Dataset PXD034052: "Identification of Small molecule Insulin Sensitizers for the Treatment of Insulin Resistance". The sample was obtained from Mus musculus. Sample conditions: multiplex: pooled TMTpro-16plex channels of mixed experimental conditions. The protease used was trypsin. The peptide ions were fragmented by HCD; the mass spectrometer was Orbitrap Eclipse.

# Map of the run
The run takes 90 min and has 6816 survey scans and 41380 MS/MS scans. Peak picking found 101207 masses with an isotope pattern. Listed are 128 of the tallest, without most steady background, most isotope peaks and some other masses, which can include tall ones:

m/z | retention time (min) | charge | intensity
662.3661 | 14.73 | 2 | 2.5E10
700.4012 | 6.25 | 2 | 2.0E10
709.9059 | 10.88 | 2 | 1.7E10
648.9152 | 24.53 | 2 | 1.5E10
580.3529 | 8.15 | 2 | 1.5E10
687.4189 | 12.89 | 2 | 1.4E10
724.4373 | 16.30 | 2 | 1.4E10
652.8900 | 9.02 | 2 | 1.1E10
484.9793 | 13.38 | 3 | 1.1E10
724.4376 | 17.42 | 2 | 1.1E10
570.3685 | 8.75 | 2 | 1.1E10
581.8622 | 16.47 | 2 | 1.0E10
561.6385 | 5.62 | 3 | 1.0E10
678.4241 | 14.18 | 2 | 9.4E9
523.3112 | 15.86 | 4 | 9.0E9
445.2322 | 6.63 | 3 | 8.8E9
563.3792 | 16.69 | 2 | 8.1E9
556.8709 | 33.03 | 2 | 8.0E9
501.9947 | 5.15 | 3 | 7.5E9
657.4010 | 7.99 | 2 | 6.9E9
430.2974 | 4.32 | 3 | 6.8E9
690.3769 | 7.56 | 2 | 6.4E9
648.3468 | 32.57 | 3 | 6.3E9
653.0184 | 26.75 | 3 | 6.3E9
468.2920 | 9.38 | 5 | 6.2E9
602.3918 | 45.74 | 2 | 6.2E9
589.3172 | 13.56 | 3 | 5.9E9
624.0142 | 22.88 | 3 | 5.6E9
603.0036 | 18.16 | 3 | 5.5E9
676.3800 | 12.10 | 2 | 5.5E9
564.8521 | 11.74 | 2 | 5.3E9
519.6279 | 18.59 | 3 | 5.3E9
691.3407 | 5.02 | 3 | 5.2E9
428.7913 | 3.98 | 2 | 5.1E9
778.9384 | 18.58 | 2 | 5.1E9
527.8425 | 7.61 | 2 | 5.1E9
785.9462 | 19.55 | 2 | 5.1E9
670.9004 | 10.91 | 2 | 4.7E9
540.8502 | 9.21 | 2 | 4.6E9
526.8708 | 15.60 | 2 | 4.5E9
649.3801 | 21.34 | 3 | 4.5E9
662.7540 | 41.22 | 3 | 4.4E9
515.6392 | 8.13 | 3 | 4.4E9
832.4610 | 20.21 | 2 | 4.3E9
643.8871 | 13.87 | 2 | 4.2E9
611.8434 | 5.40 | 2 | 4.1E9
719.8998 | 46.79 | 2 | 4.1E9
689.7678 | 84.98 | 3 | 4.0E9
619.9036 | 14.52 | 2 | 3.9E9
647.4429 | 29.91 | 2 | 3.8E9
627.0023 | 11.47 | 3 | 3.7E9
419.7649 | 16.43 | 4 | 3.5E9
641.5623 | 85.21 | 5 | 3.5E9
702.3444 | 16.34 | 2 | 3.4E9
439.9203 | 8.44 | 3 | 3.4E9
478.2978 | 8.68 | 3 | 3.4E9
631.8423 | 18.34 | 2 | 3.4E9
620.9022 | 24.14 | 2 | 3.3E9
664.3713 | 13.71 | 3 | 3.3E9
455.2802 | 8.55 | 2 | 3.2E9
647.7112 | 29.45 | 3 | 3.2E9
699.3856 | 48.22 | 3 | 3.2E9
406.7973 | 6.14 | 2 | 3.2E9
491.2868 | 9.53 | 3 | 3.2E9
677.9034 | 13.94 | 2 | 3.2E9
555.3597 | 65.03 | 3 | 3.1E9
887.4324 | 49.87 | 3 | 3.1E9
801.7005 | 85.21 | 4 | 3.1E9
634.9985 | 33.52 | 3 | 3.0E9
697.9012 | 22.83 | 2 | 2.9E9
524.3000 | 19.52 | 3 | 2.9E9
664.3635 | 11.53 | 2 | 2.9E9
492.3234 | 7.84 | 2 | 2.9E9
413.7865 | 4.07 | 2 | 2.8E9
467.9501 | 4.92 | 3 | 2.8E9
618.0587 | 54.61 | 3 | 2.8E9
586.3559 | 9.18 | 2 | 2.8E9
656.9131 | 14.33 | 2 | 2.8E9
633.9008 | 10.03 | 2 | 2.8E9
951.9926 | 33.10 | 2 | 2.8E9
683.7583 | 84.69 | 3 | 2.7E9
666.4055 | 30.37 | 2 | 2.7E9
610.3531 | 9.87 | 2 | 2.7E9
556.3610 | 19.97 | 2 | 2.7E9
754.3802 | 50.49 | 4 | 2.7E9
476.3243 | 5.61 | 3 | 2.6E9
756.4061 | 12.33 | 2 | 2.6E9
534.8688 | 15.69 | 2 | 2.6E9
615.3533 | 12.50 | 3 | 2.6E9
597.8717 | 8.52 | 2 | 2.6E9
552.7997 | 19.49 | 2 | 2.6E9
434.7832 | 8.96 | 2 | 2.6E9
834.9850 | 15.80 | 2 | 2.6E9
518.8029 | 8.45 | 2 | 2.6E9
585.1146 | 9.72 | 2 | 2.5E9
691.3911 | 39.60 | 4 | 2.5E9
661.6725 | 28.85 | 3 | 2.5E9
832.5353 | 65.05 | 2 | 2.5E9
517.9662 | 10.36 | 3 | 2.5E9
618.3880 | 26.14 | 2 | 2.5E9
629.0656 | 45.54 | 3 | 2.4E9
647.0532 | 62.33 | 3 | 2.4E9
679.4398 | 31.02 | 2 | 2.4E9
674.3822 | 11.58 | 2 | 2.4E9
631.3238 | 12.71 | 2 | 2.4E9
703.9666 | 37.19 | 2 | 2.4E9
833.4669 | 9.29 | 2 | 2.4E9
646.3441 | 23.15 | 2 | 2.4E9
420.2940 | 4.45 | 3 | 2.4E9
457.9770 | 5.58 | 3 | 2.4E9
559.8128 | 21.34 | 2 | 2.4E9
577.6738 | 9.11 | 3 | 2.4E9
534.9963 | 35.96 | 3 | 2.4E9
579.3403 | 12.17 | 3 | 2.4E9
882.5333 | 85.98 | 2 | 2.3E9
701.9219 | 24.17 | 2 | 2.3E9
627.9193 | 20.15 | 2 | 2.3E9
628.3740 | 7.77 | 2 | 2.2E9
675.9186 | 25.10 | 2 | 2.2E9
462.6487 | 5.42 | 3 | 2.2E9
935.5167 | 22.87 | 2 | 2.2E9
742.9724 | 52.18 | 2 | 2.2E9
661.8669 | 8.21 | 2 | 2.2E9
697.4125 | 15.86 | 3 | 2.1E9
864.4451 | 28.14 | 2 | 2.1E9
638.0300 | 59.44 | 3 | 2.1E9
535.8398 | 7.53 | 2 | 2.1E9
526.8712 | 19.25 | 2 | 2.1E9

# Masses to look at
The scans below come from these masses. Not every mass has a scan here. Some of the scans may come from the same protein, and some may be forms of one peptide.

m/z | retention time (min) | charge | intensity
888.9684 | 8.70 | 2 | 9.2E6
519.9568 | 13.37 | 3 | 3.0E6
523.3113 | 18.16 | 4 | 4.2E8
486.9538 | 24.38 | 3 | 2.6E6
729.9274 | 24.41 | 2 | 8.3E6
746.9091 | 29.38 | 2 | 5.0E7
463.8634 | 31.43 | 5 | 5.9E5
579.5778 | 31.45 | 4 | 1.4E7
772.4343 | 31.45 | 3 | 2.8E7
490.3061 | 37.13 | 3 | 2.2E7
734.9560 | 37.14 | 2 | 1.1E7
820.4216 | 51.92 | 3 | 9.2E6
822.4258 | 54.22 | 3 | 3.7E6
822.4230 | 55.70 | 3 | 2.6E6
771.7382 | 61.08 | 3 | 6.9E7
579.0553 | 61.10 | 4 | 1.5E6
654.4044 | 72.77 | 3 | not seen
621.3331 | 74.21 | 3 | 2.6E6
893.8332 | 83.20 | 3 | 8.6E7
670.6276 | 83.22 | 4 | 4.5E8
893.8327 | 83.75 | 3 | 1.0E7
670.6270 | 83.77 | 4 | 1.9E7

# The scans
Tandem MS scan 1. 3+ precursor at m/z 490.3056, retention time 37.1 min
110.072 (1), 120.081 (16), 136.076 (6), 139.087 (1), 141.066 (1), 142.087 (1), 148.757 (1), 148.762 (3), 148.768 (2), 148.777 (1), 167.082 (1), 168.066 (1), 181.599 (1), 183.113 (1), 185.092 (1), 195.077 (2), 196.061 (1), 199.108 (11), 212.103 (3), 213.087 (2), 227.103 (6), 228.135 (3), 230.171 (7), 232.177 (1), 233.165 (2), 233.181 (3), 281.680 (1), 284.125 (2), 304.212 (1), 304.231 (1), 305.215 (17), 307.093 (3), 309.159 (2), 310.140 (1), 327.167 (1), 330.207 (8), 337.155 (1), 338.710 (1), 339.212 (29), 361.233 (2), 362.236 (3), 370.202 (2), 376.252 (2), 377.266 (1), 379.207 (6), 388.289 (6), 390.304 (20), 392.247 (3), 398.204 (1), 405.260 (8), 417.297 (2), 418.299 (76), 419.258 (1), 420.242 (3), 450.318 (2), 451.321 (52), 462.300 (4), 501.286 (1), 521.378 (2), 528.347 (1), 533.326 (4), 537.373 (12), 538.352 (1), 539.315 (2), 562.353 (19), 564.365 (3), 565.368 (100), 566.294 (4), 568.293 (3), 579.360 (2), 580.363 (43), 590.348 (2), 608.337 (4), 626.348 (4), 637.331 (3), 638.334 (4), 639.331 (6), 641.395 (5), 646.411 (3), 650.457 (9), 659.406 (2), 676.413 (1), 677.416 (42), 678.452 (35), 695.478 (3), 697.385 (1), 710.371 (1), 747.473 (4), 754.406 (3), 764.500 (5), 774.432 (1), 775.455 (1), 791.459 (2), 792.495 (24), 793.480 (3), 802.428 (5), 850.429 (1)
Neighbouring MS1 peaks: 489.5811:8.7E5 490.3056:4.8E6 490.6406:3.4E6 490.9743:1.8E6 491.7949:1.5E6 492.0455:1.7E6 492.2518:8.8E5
Ions assigned: 565.368: b2; 418.299: b1; 451.321: y1; 580.363: y2; 677.416: y3; 678.452: b3; 339.212: y3++; 792.495: b4; 390.304: a1; 562.353: y2-H2O; 305.215: intact tag; 120.081: Imm-F; 537.373: a2; 199.108: int. PE-CO; 650.457: a3; 330.207: y3-H2O++; 227.103: int. PE; 764.500: a4; 212.103: int. NP; 228.135: int. LN; 659.406: y3-H2O; 791.459: y4; 281.680: y2-H2O++; 774.432: y4-NH3
Possible sequences:
1. [TMTpro]-IFLNPEK[TMTpro] [98%]

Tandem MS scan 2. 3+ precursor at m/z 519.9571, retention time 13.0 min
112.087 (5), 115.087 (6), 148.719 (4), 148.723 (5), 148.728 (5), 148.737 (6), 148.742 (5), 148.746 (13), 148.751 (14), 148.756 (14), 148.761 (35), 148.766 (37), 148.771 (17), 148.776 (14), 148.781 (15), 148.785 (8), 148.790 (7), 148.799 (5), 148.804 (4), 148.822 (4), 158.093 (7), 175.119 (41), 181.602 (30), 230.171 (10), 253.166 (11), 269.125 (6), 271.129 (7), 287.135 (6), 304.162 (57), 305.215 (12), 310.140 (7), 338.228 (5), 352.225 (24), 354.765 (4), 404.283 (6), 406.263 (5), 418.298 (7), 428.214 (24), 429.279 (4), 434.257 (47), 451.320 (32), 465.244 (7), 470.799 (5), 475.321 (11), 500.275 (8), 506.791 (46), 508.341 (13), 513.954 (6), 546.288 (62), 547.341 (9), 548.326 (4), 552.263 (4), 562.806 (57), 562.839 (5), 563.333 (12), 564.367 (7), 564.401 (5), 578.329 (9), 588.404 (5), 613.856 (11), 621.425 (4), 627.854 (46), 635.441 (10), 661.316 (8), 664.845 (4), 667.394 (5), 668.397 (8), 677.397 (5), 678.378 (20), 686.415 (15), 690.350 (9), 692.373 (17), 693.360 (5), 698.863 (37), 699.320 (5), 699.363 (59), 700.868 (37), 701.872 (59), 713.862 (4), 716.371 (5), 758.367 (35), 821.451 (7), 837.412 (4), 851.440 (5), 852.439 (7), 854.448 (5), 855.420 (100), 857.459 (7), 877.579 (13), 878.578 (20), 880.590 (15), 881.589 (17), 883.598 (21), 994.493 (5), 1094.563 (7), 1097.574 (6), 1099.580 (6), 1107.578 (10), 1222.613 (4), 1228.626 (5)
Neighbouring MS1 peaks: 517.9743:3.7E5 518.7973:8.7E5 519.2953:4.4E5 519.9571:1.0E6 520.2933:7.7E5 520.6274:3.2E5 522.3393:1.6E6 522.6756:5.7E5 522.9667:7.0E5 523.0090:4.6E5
Ions assigned: 855.420: y7; 546.288: y4; 304.162: y2; 562.806: y9++; 434.257: b1; 627.854: b8++; 506.791: b6++; 175.119: y1; 758.367: y6; 428.214: y7++; 352.225: b3++; 692.373: b9++; 686.415: b3-NH3; 305.215: intact tag; 563.333: b7++; 1107.578: y9-NH3; 547.341: b2; 661.316: y5; 158.093: y1-NH3; 310.140: int. PPD; 287.135: y2-NH3; 513.954: parent-H2O+++; 994.493: y8-NH3; 112.087: Imm-R-NH3; 406.263: a1; 837.412: y7-H2O; 552.263: int. PPDLE
Possible sequences:
1. [TMTpro]-ELRPPDLEER [99%]

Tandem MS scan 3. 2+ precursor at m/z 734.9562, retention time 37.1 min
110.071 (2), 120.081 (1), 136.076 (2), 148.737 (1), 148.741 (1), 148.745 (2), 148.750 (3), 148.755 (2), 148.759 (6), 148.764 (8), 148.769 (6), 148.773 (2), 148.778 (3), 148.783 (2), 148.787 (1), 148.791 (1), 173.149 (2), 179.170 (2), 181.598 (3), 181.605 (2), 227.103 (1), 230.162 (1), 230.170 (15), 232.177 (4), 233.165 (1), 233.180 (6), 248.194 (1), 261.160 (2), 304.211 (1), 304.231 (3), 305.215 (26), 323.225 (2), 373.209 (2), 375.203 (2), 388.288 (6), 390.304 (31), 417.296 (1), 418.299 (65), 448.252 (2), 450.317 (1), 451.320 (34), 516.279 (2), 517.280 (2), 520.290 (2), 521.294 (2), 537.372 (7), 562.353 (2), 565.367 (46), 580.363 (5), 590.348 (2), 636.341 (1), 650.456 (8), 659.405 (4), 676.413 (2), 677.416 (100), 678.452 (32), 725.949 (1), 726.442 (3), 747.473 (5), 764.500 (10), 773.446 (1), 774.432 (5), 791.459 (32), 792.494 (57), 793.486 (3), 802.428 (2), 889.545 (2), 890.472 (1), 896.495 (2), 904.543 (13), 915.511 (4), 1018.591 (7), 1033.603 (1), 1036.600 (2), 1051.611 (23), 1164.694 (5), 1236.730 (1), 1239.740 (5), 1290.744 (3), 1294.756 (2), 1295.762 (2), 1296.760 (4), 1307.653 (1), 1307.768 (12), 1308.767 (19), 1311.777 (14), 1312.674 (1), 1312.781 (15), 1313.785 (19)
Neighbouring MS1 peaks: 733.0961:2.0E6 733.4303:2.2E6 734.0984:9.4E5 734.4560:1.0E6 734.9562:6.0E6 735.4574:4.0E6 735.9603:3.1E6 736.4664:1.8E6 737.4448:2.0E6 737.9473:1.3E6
The same neutral mass as scan 1, in a different charge state and at about the same time. Shared peaks include that scan's b1, b2, b3, b4, y1, y2, y3 and y4.
Ions assigned: 677.416: y3; 418.299: b1; 792.494: b4; 565.367: b2; 451.320: y1; 678.452: b3; 791.459: y4; 390.304: a1; 305.215: intact tag; 1051.611: y6; 904.543: y5; 764.500: a4; 650.456: a3; 1018.591: b6; 537.372: a2; 774.432: y4-NH3; 580.363: y2; 659.405: y3-H2O; 726.442: parent-NH3++; 375.203: int. FLN; 261.160: int. FL; 889.545: b5; 562.353: y2-H2O; 1033.603: y6-H2O; 120.081: Imm-F; 233.165: int. FL-CO; 725.949: parent-H2O++; 773.446: y4-H2O; 227.103: int. PE
Possible sequences:
1. [TMTpro]-IFLNPEK[TMTpro] [98%]

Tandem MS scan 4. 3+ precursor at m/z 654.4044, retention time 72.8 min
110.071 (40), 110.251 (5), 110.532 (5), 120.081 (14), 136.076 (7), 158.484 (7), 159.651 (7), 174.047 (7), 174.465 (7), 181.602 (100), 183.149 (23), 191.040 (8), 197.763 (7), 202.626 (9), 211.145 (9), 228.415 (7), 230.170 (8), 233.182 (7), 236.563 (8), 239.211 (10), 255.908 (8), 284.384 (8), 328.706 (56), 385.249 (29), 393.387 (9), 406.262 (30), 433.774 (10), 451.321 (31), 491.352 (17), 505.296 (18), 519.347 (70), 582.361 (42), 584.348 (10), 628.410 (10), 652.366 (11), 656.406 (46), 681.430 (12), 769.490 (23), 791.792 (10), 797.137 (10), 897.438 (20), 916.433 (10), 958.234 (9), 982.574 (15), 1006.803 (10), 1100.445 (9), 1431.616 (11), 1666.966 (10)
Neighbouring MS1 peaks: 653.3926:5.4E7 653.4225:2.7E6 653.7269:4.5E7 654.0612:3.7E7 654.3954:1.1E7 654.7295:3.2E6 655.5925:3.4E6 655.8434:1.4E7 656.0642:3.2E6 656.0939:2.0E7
Ions assigned: 519.347: b2; 328.706: b3++; 656.406: b3; 582.361: y2; 110.071: Imm-H; 451.321: y1; 406.262: b1; 385.249: b4++; 769.490: b4; 183.149: int. LP-CO; 491.352: a2; 982.574: y6; 681.430: y3; 584.348: b8++; 628.410: a3; 433.774: b5++; 211.145: int. LP
Possible sequences:
1. [TMTpro]-TLHLPIMGLVMK[TMTpro] [99%]

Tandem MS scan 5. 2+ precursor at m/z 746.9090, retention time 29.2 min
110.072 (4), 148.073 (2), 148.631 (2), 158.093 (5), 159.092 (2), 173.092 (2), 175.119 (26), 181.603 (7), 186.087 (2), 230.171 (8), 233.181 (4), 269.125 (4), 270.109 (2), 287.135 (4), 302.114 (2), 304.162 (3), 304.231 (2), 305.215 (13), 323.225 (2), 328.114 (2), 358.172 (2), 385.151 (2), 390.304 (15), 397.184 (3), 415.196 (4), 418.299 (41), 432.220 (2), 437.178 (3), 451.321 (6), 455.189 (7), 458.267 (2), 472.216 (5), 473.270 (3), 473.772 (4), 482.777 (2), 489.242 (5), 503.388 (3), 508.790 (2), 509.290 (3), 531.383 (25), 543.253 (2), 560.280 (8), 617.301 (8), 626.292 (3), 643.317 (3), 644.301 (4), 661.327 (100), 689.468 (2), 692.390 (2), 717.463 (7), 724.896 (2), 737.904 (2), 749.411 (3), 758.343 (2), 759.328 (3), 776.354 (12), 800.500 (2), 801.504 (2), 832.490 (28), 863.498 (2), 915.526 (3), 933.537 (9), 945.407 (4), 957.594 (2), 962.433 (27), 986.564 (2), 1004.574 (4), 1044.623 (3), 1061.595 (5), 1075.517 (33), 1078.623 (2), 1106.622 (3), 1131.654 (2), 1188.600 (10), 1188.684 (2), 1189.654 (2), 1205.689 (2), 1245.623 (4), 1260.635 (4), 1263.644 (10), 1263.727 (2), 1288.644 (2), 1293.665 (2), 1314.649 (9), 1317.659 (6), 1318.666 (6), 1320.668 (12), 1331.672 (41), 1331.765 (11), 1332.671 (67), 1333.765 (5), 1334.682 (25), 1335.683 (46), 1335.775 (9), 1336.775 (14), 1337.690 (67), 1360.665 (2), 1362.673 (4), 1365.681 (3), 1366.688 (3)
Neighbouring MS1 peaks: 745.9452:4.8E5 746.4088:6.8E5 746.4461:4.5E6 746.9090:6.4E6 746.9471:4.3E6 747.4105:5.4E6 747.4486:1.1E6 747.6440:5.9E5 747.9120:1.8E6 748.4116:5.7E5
Ions assigned: 661.327: y6; 418.299: b1; 1075.517: y9; 832.490: b4; 962.433: y8; 175.119: y1; 531.383: b2; 390.304: a1; 305.215: intact tag; 776.354: y7; 933.537: b5; 560.280: y5; 717.463: b3; 1061.595: b7; 472.216: y4-NH3; 158.093: y1-NH3; 489.242: y4; 1004.574: b6; 415.196: y3-NH3; 287.135: y2-NH3; 644.301: y6-NH3; 945.407: y8-NH3; 503.388: a2; 643.317: y6-H2O; 915.526: b5-H2O; 759.328: y7-NH3; 304.162: y2; 689.468: a3; 758.343: y7-H2O; 159.092: Imm-W; 1189.654: b8; 543.253: y5-NH3; 186.087: int. GQ; 986.564: b6-H2O; 737.904: parent-H2O++; 358.172: int. TAGQ; 432.220: y3; 302.114: int. WD; 173.092: int. TA
Possible sequences:
1. [TMTpro]-LIWDTAGQER [99%]

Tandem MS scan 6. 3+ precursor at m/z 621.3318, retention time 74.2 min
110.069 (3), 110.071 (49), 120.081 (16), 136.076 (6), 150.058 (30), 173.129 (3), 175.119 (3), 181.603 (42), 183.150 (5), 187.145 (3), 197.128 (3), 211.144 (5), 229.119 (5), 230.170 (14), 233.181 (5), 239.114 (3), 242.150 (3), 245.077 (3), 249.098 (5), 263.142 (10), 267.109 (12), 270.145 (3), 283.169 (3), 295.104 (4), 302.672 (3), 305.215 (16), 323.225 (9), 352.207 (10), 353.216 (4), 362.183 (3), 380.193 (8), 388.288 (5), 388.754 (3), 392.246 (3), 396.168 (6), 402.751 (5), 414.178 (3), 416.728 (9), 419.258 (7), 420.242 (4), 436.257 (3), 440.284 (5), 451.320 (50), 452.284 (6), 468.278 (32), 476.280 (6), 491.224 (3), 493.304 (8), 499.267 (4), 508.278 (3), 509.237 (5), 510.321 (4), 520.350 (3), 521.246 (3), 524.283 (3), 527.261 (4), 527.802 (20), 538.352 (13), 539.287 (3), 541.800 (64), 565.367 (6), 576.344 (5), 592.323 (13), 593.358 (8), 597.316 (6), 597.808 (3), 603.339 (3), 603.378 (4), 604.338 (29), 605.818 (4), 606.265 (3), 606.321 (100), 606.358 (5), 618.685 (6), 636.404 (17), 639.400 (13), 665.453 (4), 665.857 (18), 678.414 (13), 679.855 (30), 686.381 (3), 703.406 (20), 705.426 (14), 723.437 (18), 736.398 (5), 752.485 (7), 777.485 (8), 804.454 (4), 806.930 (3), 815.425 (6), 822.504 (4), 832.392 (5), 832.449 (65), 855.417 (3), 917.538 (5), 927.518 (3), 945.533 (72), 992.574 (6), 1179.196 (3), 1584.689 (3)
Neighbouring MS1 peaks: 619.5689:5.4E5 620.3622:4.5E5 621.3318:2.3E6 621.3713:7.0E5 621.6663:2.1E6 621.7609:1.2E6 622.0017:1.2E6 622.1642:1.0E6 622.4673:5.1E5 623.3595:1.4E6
Ions assigned: 606.321: b8++; 945.533: b6; 832.449: b5; 541.800: b7++; 110.071: Imm-H; 679.855: b9++; 150.058: y1; 604.338: b3; 703.406: b4; 305.215: intact tag; 120.081: Imm-F; 267.109: int. HE; 263.142: y2; 380.193: int. ELH; 419.258: b1; 815.425: b5-NH3; 476.280: b2; 396.168: int. HEF-H2O; 597.316: b8-H2O++; 736.398: b10++; 509.237: int. ELHE; 249.098: int. HE-H2O; 229.119: int. VE; 917.538: a6; 576.344: a3; 527.261: int. LHEF; 804.454: a5; 686.381: b4-NH3; 597.808: b8-NH3++; 927.518: b6-H2O; 242.150: int. LQ; 362.183: int. ELH-H2O; 239.114: int. HE-CO; 414.178: int. HEF
Possible sequences:
1. [TMTpro]-NGQVELHEFLQLM [99%]

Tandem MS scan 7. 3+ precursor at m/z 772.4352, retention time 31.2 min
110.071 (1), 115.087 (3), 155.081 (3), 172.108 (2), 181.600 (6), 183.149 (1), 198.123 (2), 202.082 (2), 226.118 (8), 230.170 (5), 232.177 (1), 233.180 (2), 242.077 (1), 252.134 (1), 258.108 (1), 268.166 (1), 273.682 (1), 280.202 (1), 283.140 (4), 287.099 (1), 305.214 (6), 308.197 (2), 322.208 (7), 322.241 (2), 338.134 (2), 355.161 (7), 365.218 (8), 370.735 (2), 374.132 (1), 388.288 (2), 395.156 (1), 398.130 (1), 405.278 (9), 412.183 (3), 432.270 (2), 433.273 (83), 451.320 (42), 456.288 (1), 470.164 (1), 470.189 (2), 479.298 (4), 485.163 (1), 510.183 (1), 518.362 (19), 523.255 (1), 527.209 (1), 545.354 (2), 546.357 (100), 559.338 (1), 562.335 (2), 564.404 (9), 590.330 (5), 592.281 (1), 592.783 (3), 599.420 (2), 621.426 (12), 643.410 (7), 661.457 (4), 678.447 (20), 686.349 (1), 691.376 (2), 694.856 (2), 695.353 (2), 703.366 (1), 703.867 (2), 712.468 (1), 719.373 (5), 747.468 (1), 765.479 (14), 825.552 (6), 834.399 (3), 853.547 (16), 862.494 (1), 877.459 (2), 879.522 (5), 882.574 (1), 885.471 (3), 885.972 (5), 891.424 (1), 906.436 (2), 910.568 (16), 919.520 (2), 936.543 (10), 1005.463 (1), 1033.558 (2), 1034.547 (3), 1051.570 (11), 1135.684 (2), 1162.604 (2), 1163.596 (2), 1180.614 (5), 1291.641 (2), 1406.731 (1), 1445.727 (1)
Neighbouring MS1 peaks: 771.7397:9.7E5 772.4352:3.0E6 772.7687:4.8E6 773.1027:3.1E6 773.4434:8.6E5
Ions assigned: 546.357: b2; 433.273: b1; 451.320: y1; 678.447: y4; 518.362: a2; 853.547: b5; 910.568: b6; 765.479: y5; 621.426: y3; 1051.570: y8; 936.543: y7; 564.404: y2; 405.278: a1; 226.118: int. PQ; 365.218: int. PPLG; 355.161: int. PQE; 643.410: b3; 825.552: a5; 305.214: intact tag; 1180.614: y9; 590.330: int. PPLGPQ; 879.522: y6; 885.972: y15++ iso1; 283.140: int. GPQ; 155.081: int. GP; 1034.547: y8-NH3; 885.471: y15++; 412.183: int. GPQE; 1163.596: y9-NH3; 308.197: int. IPP; 1033.558: y8-H2O; 198.123: int. PQ-CO; 919.520: y7-NH3; 695.353: y11-NH3++ iso1; 202.082: int. NS; 694.856: y11-NH3++; 1162.604: y9-H2O; 1291.641: y10-NH3; 470.189: int. PQEN[Deamidated]; 1135.684: b8; 703.867: y11++ iso1; 527.209: int. PQEN[Deamidated]G; 703.366: y11++; 374.132: int. N[Deamidated]GNS; 882.574: a6; 747.468: y5-H2O; 862.494: y6-NH3; 268.166: int. PLG; 1445.727: y12-NH3; 258.108: int. QE; 287.099: int. N[Deamidated]GN
Possible sequences:
1. [TMTpro]-QIPPLGPQEN[Deamidated]GNSGGIK[TMTpro] [99%]

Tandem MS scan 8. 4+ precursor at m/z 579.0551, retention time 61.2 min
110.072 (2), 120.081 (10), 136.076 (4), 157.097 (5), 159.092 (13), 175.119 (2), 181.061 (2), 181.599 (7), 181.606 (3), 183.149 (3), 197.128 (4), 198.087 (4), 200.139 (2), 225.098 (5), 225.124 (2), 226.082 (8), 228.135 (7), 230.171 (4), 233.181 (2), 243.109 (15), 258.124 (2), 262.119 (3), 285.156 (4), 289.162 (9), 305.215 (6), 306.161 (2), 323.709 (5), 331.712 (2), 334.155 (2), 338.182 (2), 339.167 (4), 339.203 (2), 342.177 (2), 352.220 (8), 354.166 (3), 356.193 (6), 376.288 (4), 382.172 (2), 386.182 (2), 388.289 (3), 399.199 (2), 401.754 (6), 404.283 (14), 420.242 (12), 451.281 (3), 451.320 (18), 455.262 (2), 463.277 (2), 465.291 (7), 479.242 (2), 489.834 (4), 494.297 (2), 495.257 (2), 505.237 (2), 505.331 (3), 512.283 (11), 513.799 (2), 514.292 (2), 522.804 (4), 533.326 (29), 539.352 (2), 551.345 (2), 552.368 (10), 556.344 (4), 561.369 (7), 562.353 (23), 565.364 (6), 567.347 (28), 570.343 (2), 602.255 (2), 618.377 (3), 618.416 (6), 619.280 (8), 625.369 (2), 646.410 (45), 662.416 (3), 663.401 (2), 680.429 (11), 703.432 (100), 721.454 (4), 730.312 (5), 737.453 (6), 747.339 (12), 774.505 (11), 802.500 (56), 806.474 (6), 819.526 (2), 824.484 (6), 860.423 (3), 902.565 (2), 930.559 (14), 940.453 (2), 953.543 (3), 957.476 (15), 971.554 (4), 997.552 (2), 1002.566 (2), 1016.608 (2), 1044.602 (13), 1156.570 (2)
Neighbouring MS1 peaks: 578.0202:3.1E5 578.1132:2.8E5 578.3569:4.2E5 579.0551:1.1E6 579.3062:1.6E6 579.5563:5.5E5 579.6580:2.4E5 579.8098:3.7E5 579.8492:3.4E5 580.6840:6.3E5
Ions assigned: 567.347: b2; 957.476: y8; 404.283: b1; 159.092: Imm-W; 747.339: y6; 680.429: b3; 120.081: Imm-F; 289.162: y2; 619.280: y5; 356.193: int. LQN; 305.215: intact tag; 806.474: b5-H2O; 824.484: b5; 737.453: b4; 730.312: y6-NH3; 971.554: b6; 136.076: Imm-Y; 376.288: a1; 860.423: y7; 953.543: b6-H2O; 662.416: b3-H2O; 505.237: y4; 386.182: y3-H2O; 479.242: y8++; 940.453: y8-NH3; 1156.570: y10; 339.203: int. QPL; 602.255: y5-NH3; 539.352: a2; 175.119: y1
Possible sequences:
1. [TMTpro]-VYIGSFWAQPLQNTDNR [99%]

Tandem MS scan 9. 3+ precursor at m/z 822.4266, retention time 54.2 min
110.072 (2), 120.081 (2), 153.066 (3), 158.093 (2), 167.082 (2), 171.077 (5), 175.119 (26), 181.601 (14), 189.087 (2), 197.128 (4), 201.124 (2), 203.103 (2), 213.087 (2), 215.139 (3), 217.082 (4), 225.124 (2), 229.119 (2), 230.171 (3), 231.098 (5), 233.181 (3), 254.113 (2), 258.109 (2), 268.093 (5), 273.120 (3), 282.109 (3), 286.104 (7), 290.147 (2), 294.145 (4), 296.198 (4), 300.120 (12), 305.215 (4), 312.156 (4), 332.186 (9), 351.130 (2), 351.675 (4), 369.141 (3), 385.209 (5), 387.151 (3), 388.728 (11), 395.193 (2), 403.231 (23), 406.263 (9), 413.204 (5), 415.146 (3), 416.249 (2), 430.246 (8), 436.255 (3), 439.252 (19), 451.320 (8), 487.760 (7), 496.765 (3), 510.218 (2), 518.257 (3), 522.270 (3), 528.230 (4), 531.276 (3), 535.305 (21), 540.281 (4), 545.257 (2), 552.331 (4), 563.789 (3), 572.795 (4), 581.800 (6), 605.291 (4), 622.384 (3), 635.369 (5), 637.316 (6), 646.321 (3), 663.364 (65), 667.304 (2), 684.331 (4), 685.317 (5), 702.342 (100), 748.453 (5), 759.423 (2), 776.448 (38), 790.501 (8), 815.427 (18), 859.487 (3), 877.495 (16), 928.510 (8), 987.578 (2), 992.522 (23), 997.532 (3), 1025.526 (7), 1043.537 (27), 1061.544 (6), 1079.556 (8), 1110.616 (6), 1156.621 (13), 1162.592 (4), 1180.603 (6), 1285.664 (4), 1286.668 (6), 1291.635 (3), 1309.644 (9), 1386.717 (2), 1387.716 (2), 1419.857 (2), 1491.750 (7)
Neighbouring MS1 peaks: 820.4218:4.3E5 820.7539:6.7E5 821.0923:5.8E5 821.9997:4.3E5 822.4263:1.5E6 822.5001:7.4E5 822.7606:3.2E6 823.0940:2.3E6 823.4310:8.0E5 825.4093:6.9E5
Ions assigned: 702.342: y6; 663.364: b3; 776.448: b4; 1043.537: y9; 175.119: y1; 992.522: b6; 403.231: y3; 535.305: b2; 815.427: y7; 877.495: b5; 1156.621: y10; 300.120: int. PSD; 406.263: b1; 1309.644: b9; 928.510: y8; 1079.556: b7; 1025.526: y9-H2O; 1061.544: b7-H2O; 1180.603: b8; 1286.668: y11 iso1; 413.204: int. LPSD; 231.098: int. TE; 635.369: a3; 685.317: y6-NH3; 748.453: a4; 171.077: int. ST-H2O; 197.128: int. LT-H2O; 528.230: int. PSDID; 305.215: intact tag; 1162.592: b8-H2O; 1285.664: y11; 217.082: int. TD; 605.291: y5; 294.145: y5-H2O++; 351.675: y6++; 684.331: y6-H2O; 1291.635: b9-H2O; 282.109: int. PSD-H2O; 215.139: int. LT; 518.257: y4; 273.120: y2-NH3; 859.487: b5-H2O; 522.270: y9++; 213.087: int. TE-H2O; 158.093: y1-NH3; 203.103: int. TE-CO; 290.147: y2; 201.124: int. IS[Formyl]-CO; 229.119: int. IS[Formyl]; 189.087: int. ST; 759.423: b4-NH3; 1387.716: y12 iso1; 1386.717: y12; 258.109: int. EQ
Possible sequences:
1. [TMTpro]-TEQLTDSTEIS[Formyl]LLPSDIDR [90%]

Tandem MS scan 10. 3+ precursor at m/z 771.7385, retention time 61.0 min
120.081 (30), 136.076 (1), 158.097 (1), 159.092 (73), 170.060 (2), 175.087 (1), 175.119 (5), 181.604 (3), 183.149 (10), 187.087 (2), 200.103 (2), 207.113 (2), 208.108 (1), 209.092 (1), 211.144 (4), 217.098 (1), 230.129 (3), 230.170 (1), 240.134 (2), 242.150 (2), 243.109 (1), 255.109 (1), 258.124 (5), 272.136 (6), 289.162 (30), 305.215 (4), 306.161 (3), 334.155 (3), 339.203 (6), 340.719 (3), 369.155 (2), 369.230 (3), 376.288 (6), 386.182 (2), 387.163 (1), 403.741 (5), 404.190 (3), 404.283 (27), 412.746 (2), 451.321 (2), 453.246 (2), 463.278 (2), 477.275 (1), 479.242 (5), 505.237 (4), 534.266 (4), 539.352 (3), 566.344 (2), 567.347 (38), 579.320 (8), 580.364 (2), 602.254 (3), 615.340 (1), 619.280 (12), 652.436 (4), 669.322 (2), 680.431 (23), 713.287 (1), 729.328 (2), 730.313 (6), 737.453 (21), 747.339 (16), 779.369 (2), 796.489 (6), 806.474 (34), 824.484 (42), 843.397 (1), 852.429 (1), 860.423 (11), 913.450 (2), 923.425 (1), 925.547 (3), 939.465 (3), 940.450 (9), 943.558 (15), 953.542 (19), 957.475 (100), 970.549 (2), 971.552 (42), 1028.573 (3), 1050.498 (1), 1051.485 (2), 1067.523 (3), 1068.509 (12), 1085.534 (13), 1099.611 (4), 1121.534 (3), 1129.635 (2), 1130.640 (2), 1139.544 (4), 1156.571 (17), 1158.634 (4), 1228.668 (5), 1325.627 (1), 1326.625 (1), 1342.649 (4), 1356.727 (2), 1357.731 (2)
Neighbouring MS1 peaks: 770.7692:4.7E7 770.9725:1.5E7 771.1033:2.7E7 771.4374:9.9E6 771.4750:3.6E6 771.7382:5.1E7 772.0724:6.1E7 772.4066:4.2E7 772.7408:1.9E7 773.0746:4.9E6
Same neutral mass as scan 8, in a different charge state and at about the same time. Shared peaks include that scan's y2, y4, y5, y6, y7, y8, y8++ and y10.
Ions assigned: 957.475: y8; 159.092: Imm-W; 971.552: b6; 824.484: b5; 567.347: b2; 806.474: b5-H2O; 289.162: y2; 120.081: Imm-F; 404.283: b1; 680.431: b3; 737.453: b4; 953.542: b6-H2O; 1156.571: y10; 747.339: y6; 943.558: a6; 1085.534: y9; 1068.509: y9-NH3; 619.280: y5; 860.423: y7; 183.149: int. PL-CO; 940.450: y8-NH3; 339.203: int. QPL; 376.288: a1; 730.313: y6-NH3; 272.136: y2-NH3; 796.489: a5; 175.119: y1; 1228.668: b8; 479.242: y8++; 258.124: int. WA; 1342.649: y11; 534.266: y9-H2O++; 505.237: y4; 652.436: a3; 1139.544: y10-NH3; 305.215: intact tag; 211.144: int. PL; 1067.523: y9-H2O; 602.254: y5-NH3; 334.155: int. FW; 939.465: y8-H2O; 404.190: y3; 230.129: int. WA-CO; 539.352: a2; 306.161: int. FW-CO; 729.328: y6-H2O; 669.322: int. PLQNTD; 1357.731: b9 iso1; 200.103: int. AQ; 242.150: int. LQ; 1356.727: b9; 386.182: y3-H2O; 453.246: int. PLQN; 243.109: int. QN; 136.076: Imm-Y; 843.397: y7-NH3; 387.163: y3-NH3; 1326.625: y11-NH3 iso1; 1325.627: y11-NH3
Possible sequences:
1. [TMTpro]-VYIGSFWAQPLQNTDNR [99%]

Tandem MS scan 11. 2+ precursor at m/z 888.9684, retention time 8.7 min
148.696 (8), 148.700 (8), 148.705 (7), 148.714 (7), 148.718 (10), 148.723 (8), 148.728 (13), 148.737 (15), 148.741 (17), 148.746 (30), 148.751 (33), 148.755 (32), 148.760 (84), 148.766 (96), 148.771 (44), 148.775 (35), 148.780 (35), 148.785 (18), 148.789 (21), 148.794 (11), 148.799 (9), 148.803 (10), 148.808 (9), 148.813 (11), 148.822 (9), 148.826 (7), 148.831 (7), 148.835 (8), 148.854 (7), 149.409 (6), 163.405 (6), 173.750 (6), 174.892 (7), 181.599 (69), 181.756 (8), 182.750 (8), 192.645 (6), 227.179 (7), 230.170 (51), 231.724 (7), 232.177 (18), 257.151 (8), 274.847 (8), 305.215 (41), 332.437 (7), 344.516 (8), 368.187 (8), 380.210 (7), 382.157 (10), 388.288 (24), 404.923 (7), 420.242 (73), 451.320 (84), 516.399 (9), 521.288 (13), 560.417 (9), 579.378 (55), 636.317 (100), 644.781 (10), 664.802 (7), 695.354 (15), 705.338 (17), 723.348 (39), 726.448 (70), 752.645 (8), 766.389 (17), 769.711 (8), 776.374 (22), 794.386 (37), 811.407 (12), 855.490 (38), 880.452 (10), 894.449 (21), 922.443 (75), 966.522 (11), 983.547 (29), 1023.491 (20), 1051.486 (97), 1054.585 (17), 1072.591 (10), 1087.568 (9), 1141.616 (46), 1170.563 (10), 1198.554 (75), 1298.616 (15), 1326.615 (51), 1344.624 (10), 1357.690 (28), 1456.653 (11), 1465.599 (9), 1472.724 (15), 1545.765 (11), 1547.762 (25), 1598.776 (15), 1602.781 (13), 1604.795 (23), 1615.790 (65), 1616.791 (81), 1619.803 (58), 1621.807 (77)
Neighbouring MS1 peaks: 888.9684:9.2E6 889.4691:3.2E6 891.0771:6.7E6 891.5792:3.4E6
Ions assigned: 636.317: b3; 1051.486: b7; 451.320: y1; 1198.554: b8; 922.443: b6; 420.242: b1; 726.448: y3; 579.378: y2; 1326.615: b9; 1141.616: y7; 305.215: intact tag; 723.348: b4; 855.490: y4; 794.386: b5; 983.547: y5; 1357.690: y9; 776.374: b5-H2O; 894.449: a6; 1023.491: a7; 705.338: b4-H2O; 766.389: a5; 1054.585: y6; 695.354: a4; 1298.616: a9; 521.288: b2; 966.522: y5-NH3; 880.452: parent-NH3++; 1170.563: a8
Possible sequences:
1. [TMTpro]-DTDSAQEFQK[TMTpro] [99%]

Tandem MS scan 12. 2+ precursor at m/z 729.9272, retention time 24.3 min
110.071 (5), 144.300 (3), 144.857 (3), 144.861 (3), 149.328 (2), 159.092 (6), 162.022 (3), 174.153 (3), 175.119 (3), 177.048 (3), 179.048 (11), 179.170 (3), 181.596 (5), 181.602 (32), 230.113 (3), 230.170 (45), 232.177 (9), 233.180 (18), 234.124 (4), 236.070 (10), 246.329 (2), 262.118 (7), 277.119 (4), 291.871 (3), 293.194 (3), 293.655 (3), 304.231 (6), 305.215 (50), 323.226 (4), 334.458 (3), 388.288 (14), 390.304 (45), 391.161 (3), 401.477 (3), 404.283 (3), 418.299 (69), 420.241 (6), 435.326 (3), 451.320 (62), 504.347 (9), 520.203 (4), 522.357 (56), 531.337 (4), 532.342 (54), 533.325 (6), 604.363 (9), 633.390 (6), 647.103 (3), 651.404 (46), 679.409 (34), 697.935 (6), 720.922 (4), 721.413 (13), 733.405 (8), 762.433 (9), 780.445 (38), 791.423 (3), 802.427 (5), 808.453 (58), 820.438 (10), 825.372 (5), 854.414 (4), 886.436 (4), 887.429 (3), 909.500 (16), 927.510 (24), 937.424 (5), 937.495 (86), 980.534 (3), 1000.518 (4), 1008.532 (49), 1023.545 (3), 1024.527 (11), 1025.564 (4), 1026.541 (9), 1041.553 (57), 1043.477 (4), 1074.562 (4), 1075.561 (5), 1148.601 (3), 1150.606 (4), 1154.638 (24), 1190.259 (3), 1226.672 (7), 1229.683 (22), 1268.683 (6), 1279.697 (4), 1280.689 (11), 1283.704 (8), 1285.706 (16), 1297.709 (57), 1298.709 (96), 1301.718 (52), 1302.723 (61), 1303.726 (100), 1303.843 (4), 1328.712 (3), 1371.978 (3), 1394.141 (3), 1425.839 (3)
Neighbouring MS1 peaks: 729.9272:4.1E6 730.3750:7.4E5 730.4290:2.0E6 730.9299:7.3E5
Ions assigned: 937.495: b5; 418.299: b1; 451.320: y1; 808.453: b4; 1041.553: y6; 522.357: y2; 532.342: b2; 305.215: intact tag; 1008.532: b6; 651.404: y3; 390.304: a1; 780.445: y4; 679.409: b3; 927.510: y5; 909.500: y5-H2O; 721.413: parent-NH3++; 1024.527: y6-NH3; 762.433: y4-H2O; 504.347: a2; 262.118: int. NF; 633.390: y3-H2O; 720.922: parent-H2O++; 520.203: int. NFEE; 277.119: int. FE; 234.124: int. NF-CO; 1023.545: y6-H2O; 391.161: int. NFE; 791.423: b4-NH3; 980.534: a6
Possible sequences:
1. [TMTpro]-LNFEEAK[TMTpro] [98%]

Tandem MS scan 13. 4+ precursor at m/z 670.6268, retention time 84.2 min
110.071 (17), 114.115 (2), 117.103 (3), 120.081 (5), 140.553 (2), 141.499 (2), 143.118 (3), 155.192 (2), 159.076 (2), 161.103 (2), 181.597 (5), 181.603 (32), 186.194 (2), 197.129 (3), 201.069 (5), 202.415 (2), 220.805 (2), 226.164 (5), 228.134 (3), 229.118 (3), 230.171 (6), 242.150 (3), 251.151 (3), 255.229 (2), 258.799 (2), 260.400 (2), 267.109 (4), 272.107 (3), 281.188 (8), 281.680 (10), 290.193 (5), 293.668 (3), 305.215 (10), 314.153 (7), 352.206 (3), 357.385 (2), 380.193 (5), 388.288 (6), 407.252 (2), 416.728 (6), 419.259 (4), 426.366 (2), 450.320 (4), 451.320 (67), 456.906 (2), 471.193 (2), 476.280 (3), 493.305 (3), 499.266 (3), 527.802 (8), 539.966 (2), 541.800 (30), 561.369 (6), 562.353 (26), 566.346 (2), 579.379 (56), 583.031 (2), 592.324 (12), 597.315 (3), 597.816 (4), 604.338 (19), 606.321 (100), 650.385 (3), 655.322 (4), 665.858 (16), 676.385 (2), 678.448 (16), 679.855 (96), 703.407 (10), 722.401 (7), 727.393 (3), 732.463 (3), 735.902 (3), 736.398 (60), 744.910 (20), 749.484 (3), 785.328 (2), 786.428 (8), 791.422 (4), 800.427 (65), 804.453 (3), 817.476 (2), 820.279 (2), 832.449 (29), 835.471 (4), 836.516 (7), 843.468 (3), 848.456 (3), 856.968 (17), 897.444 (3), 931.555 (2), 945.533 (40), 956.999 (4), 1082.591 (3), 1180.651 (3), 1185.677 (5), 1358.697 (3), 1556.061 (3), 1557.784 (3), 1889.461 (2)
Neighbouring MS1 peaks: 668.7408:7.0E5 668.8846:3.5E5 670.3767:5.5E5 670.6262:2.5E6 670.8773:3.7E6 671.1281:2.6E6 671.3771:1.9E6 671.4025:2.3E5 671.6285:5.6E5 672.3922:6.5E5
Compared with scan 6, this peptide measures about 817.50 Da heavier. The peaks in common include scan 6's b3, b4, b5, b6, b7++, b8++, b9++ and b10++.
Ions assigned: 606.321: b8++; 679.855: b9++; 451.320: y1; 800.427: b11++; 736.398: b10++; 579.379: y2; 945.533: b6; 541.800: b7++; 832.449: b5; 562.353: y2-NH3; 604.338: b3; 110.071: Imm-H; 856.968: b12++; 678.448: y3; 703.407: b4; 305.215: intact tag; 281.680: y2-NH3++; 836.516: y5; 561.369: y2-H2O; 380.193: int. ELH; 120.081: Imm-F; 290.193: y2++; 226.164: y1++; 267.109: int. HE; 419.259: b1; 956.999: b14-H2O++; 791.422: b11-H2O++; 597.816: b8-H2O++ iso1; 476.280: b2; 228.134: int. QV; 749.484: y4; 1358.697: b9; 242.150: int. LQ; 727.393: b10-H2O++; 229.118: int. VE; 848.456: b12-NH3++; 1082.591: b7; 804.453: a5; 251.151: int. LH; 732.463: y4-NH3; 597.315: b8-H2O++; 159.076: int. SA
Possible sequences:
1. [TMTpro]-NGQVELHEFLQLMSAVQK[TMTpro] [99%]

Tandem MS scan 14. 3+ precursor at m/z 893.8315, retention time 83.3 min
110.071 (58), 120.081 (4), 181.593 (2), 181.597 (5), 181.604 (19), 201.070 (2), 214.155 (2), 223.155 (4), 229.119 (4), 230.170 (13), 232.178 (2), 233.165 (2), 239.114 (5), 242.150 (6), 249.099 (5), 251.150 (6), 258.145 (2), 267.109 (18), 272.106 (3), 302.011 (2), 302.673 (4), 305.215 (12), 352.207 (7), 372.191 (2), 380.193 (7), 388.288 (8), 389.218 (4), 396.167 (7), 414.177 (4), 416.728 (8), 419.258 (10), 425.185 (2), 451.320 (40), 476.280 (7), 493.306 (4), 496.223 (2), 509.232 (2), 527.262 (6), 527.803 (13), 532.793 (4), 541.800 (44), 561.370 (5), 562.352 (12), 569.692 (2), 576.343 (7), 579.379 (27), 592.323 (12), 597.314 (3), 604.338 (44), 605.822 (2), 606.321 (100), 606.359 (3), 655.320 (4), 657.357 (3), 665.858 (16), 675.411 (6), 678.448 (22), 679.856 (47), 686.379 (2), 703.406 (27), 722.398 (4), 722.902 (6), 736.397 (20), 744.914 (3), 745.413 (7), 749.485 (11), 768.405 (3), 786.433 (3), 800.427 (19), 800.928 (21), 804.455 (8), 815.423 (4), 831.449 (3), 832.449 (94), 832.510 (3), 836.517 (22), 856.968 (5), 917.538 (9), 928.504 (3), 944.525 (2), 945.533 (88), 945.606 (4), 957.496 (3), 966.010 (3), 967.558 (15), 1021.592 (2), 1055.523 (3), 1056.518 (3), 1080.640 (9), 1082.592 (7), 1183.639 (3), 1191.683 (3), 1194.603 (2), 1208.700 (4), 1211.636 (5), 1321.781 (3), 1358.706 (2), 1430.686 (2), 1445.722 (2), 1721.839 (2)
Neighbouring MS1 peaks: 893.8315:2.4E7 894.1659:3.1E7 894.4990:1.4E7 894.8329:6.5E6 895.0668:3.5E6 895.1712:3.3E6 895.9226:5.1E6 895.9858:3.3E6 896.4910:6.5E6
Same neutral mass as scan 13, at another charge. Shared peaks include that scan's b10++, b11++, b12++, y1, y2, y3, y4 and y5.
Ions assigned: 606.321: b8++; 832.449: b5; 945.533: b6; 110.071: Imm-H; 679.856: b9++; 541.800: b7++; 604.338: b3; 451.320: y1; 703.406: b4; 579.379: y2; 678.448: y3; 836.517: y5; 800.928: b11++ iso1; 736.397: b10++; 800.427: b11++; 267.109: int. HE; 967.558: y6; 562.352: y2-NH3; 305.215: intact tag; 749.485: y4; 419.258: b1; 1080.640: y7; 917.538: a6; 804.455: a5; 576.343: a3; 1082.592: b7; 380.193: int. ELH; 396.167: int. HEF-H2O; 476.280: b2; 527.262: int. LHEF; 675.411: a4; 242.150: int. LQ; 251.150: int. LH; 856.968: b12++; 561.370: y2-H2O; 249.099: int. HE-H2O; 1211.636: b8; 239.114: int. HE-CO; 223.155: int. LH-CO; 414.177: int. HEF; 1208.700: y8; 120.081: Imm-F; 389.218: int. FLQ; 229.119: int. VE; 815.423: b5-NH3; 532.793: b7-H2O++; 957.496: b14-NH3++; 1183.639: a8; 597.314: b8-H2O++; 966.010: b14++; 1321.781: y9; 1191.683: y8-NH3; 928.504: b6-NH3; 258.145: int. SAV; 686.379: b4-NH3; 214.155: int. LQ-CO; 1358.706: b9; 509.232: int. ELHE; 1194.603: b8-NH3
Possible sequences:
1. [TMTpro]-NGQVELHEFLQLMSAVQK[TMTpro] [99%]

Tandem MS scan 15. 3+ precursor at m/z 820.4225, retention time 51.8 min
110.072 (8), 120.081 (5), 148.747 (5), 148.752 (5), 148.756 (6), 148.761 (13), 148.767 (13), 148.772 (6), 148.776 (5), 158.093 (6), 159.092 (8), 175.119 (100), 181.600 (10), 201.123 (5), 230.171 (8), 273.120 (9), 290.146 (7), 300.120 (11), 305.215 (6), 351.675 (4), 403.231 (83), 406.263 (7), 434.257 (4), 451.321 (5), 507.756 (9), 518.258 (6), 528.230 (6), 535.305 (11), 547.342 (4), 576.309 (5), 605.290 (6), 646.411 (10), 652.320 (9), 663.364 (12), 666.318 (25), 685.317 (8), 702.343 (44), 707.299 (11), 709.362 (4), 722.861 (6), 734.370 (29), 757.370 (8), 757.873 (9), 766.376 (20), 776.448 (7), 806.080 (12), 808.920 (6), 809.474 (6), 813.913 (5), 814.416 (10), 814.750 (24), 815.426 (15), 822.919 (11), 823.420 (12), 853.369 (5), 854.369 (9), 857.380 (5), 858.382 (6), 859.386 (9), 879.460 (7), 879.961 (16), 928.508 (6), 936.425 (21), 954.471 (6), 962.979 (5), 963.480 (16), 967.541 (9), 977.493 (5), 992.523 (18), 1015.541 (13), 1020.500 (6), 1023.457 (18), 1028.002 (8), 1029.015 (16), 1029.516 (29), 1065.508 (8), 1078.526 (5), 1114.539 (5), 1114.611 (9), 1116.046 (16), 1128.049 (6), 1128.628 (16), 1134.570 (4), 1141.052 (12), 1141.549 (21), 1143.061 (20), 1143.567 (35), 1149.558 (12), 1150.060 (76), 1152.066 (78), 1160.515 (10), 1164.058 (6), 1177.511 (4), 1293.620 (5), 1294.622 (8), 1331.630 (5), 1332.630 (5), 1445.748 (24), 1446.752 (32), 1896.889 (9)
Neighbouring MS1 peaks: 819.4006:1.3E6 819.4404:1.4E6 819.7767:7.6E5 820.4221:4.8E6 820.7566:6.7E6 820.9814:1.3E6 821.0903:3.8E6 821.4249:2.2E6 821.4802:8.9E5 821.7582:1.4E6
Against scan 9, this peptide measures about 6.01 Da lighter. Shared peaks include that scan's y2, y3, y4, y5, y6, y6++, y7 and y8.
Ions assigned: 175.119: y1; 403.231: y3; 702.343: y6; 1446.752: y13 iso1; 1445.748: y13; 814.750: parent-NH3+++; 1128.628: y10; 815.426: y7; 1015.541: y9; 663.364: b3; 300.120: int. PSD; 535.305: b2; 814.416: parent-H2O+++; 273.120: y2-NH3; 685.317: y6-NH3; 406.263: b1; 290.146: y2; 776.448: b4; 928.508: y8; 158.093: y1-NH3; 518.258: y4; 605.290: y5; 305.215: intact tag; 528.230: int. PSDID; 954.471: y17-NH3++; 962.979: y17++; 1332.630: b9 iso1; 1331.630: b9; 351.675: y6++
Possible sequences:
1. [TMTpro]-TEQLTDSTEISLLPSDIDR with a sodium ion in place of a proton (+21.982 Da) (unlocalised) [90%]

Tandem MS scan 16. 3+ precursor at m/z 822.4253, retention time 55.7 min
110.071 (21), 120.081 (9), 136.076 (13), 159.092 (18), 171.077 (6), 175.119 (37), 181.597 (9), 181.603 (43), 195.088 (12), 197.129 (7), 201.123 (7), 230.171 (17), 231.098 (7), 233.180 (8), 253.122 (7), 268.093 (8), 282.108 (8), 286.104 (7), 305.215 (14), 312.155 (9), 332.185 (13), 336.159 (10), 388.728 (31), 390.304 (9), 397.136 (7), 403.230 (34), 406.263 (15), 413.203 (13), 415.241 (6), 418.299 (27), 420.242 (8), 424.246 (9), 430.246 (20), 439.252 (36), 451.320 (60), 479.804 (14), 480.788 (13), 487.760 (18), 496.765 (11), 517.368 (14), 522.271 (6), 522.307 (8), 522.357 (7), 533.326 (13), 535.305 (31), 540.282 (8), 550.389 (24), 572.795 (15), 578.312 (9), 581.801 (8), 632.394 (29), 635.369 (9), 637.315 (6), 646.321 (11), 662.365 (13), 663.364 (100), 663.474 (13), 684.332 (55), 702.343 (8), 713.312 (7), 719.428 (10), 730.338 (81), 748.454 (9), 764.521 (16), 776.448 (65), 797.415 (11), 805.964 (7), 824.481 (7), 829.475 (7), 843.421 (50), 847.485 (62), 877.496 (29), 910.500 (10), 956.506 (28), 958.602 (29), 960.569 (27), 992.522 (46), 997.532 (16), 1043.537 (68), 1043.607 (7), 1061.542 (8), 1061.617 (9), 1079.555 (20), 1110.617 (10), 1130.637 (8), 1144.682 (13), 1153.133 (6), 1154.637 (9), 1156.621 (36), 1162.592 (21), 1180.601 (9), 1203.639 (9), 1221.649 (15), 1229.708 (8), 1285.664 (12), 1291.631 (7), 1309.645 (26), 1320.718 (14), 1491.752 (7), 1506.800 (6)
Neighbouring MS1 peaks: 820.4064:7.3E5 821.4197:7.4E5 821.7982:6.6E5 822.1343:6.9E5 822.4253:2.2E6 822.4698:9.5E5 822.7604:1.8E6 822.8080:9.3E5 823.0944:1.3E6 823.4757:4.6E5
The same precursor as scan 9, but 2 min later. A modification may sit on another residue here, which would move the fragments between the two sites. The peaks in common include scan 9's b8, b9, y1, y3, y9, y9++, y10 and y11.
Ions assigned: 663.364: b3; 730.338: y6; 1043.537: y9; 776.448: b4; 843.421: y7; 992.522: b6; 175.119: y1; 1156.621: y10; 403.230: y3; 535.305: b2; 877.496: b5; 956.506: y8; 1309.645: b9; 1162.592: b8-H2O; 1079.555: b7; 406.263: b1; 305.215: intact tag; 1285.664: y11; 635.369: a3; 748.454: a4; 1180.601: b8; 1061.542: b7-H2O; 201.123: int. IS; 713.312: y6-NH3; 1491.752: b11-H2O; 1291.631: b9-H2O; 231.098: int. TE; 522.271: y9++
Possible sequences:
1. [TMTpro]-TEQLTDSTEISLLPS[Formyl]DIDR [85%]

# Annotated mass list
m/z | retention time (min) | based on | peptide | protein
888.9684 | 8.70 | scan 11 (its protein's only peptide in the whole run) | [TMTpro]-DTDSAQEFQK[TMTpro] | Pyroxd1 (rests on one peptide)
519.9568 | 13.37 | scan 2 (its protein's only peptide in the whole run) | [TMTpro]-ELRPPDLEER | Hps1 (rests on one peptide)
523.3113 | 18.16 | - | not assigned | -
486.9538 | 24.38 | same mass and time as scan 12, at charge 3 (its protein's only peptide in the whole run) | [TMTpro]-LNFEEAK[TMTpro] | Layn (rests on one peptide)
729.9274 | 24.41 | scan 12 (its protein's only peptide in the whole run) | [TMTpro]-LNFEEAK[TMTpro] | Layn (rests on one peptide)
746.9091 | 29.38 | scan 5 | [TMTpro]-LIWDTAGQER | Rab31 (or a close relative)
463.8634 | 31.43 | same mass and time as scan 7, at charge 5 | [TMTpro]-QIPPLGPQEN[Deamidated]GNSGGIK[TMTpro] | Rab31
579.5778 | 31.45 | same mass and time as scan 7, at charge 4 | [TMTpro]-QIPPLGPQEN[Deamidated]GNSGGIK[TMTpro] | Rab31
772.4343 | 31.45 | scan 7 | [TMTpro]-QIPPLGPQEN[Deamidated]GNSGGIK[TMTpro] | Rab31
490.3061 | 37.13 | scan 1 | [TMTpro]-IFLNPEK[TMTpro] | Plod1
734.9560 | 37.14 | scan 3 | [TMTpro]-IFLNPEK[TMTpro] | Plod1
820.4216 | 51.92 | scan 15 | [TMTpro]-TEQLTDSTEISLLPSDIDR with a sodium ion in place of a proton (+21.982 Da); the site is not settled | Gpd2
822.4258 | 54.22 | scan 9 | [TMTpro]-TEQLTDSTEIS[Formyl]LLPSDIDR | Gpd2
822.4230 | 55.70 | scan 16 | [TMTpro]-TEQLTDSTEISLLPS[Formyl]DIDR | Gpd2
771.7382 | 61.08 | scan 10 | [TMTpro]-VYIGSFWAQPLQNTDNR | Ehd4
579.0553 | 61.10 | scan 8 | [TMTpro]-VYIGSFWAQPLQNTDNR | Ehd4
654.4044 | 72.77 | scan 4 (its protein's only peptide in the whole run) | [TMTpro]-TLHLPIMGLVMK[TMTpro] | Dennd6a (rests on one peptide)
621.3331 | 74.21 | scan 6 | [TMTpro]-NGQVELHEFLQLM | Gpd2
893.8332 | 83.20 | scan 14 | [TMTpro]-NGQVELHEFLQLMSAVQK[TMTpro] | Gpd2
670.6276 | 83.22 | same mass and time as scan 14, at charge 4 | [TMTpro]-NGQVELHEFLQLMSAVQK[TMTpro] | Gpd2
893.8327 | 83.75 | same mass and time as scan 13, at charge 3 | [TMTpro]-NGQVELHEFLQLMSAVQK[TMTpro] | Gpd2
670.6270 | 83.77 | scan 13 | [TMTpro]-NGQVELHEFLQLMSAVQK[TMTpro] | Gpd2

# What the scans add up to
- Scans 5 and 7: 2 peptides of Ras-related protein Rab-31 (Rab31, Q921E2). These scans cover residues 58-67 and 166-182 of its 195 residues. 1 of the peptides could also come from a close relative.
- Scans 6, 9, 13, 14, 15 and 16: 3 peptides of Glycerol-3-phosphate dehydrogenase, mitochondrial (Gpd2, Q64521). These scans cover residues 609-627 and 676-693 of its 727 residues.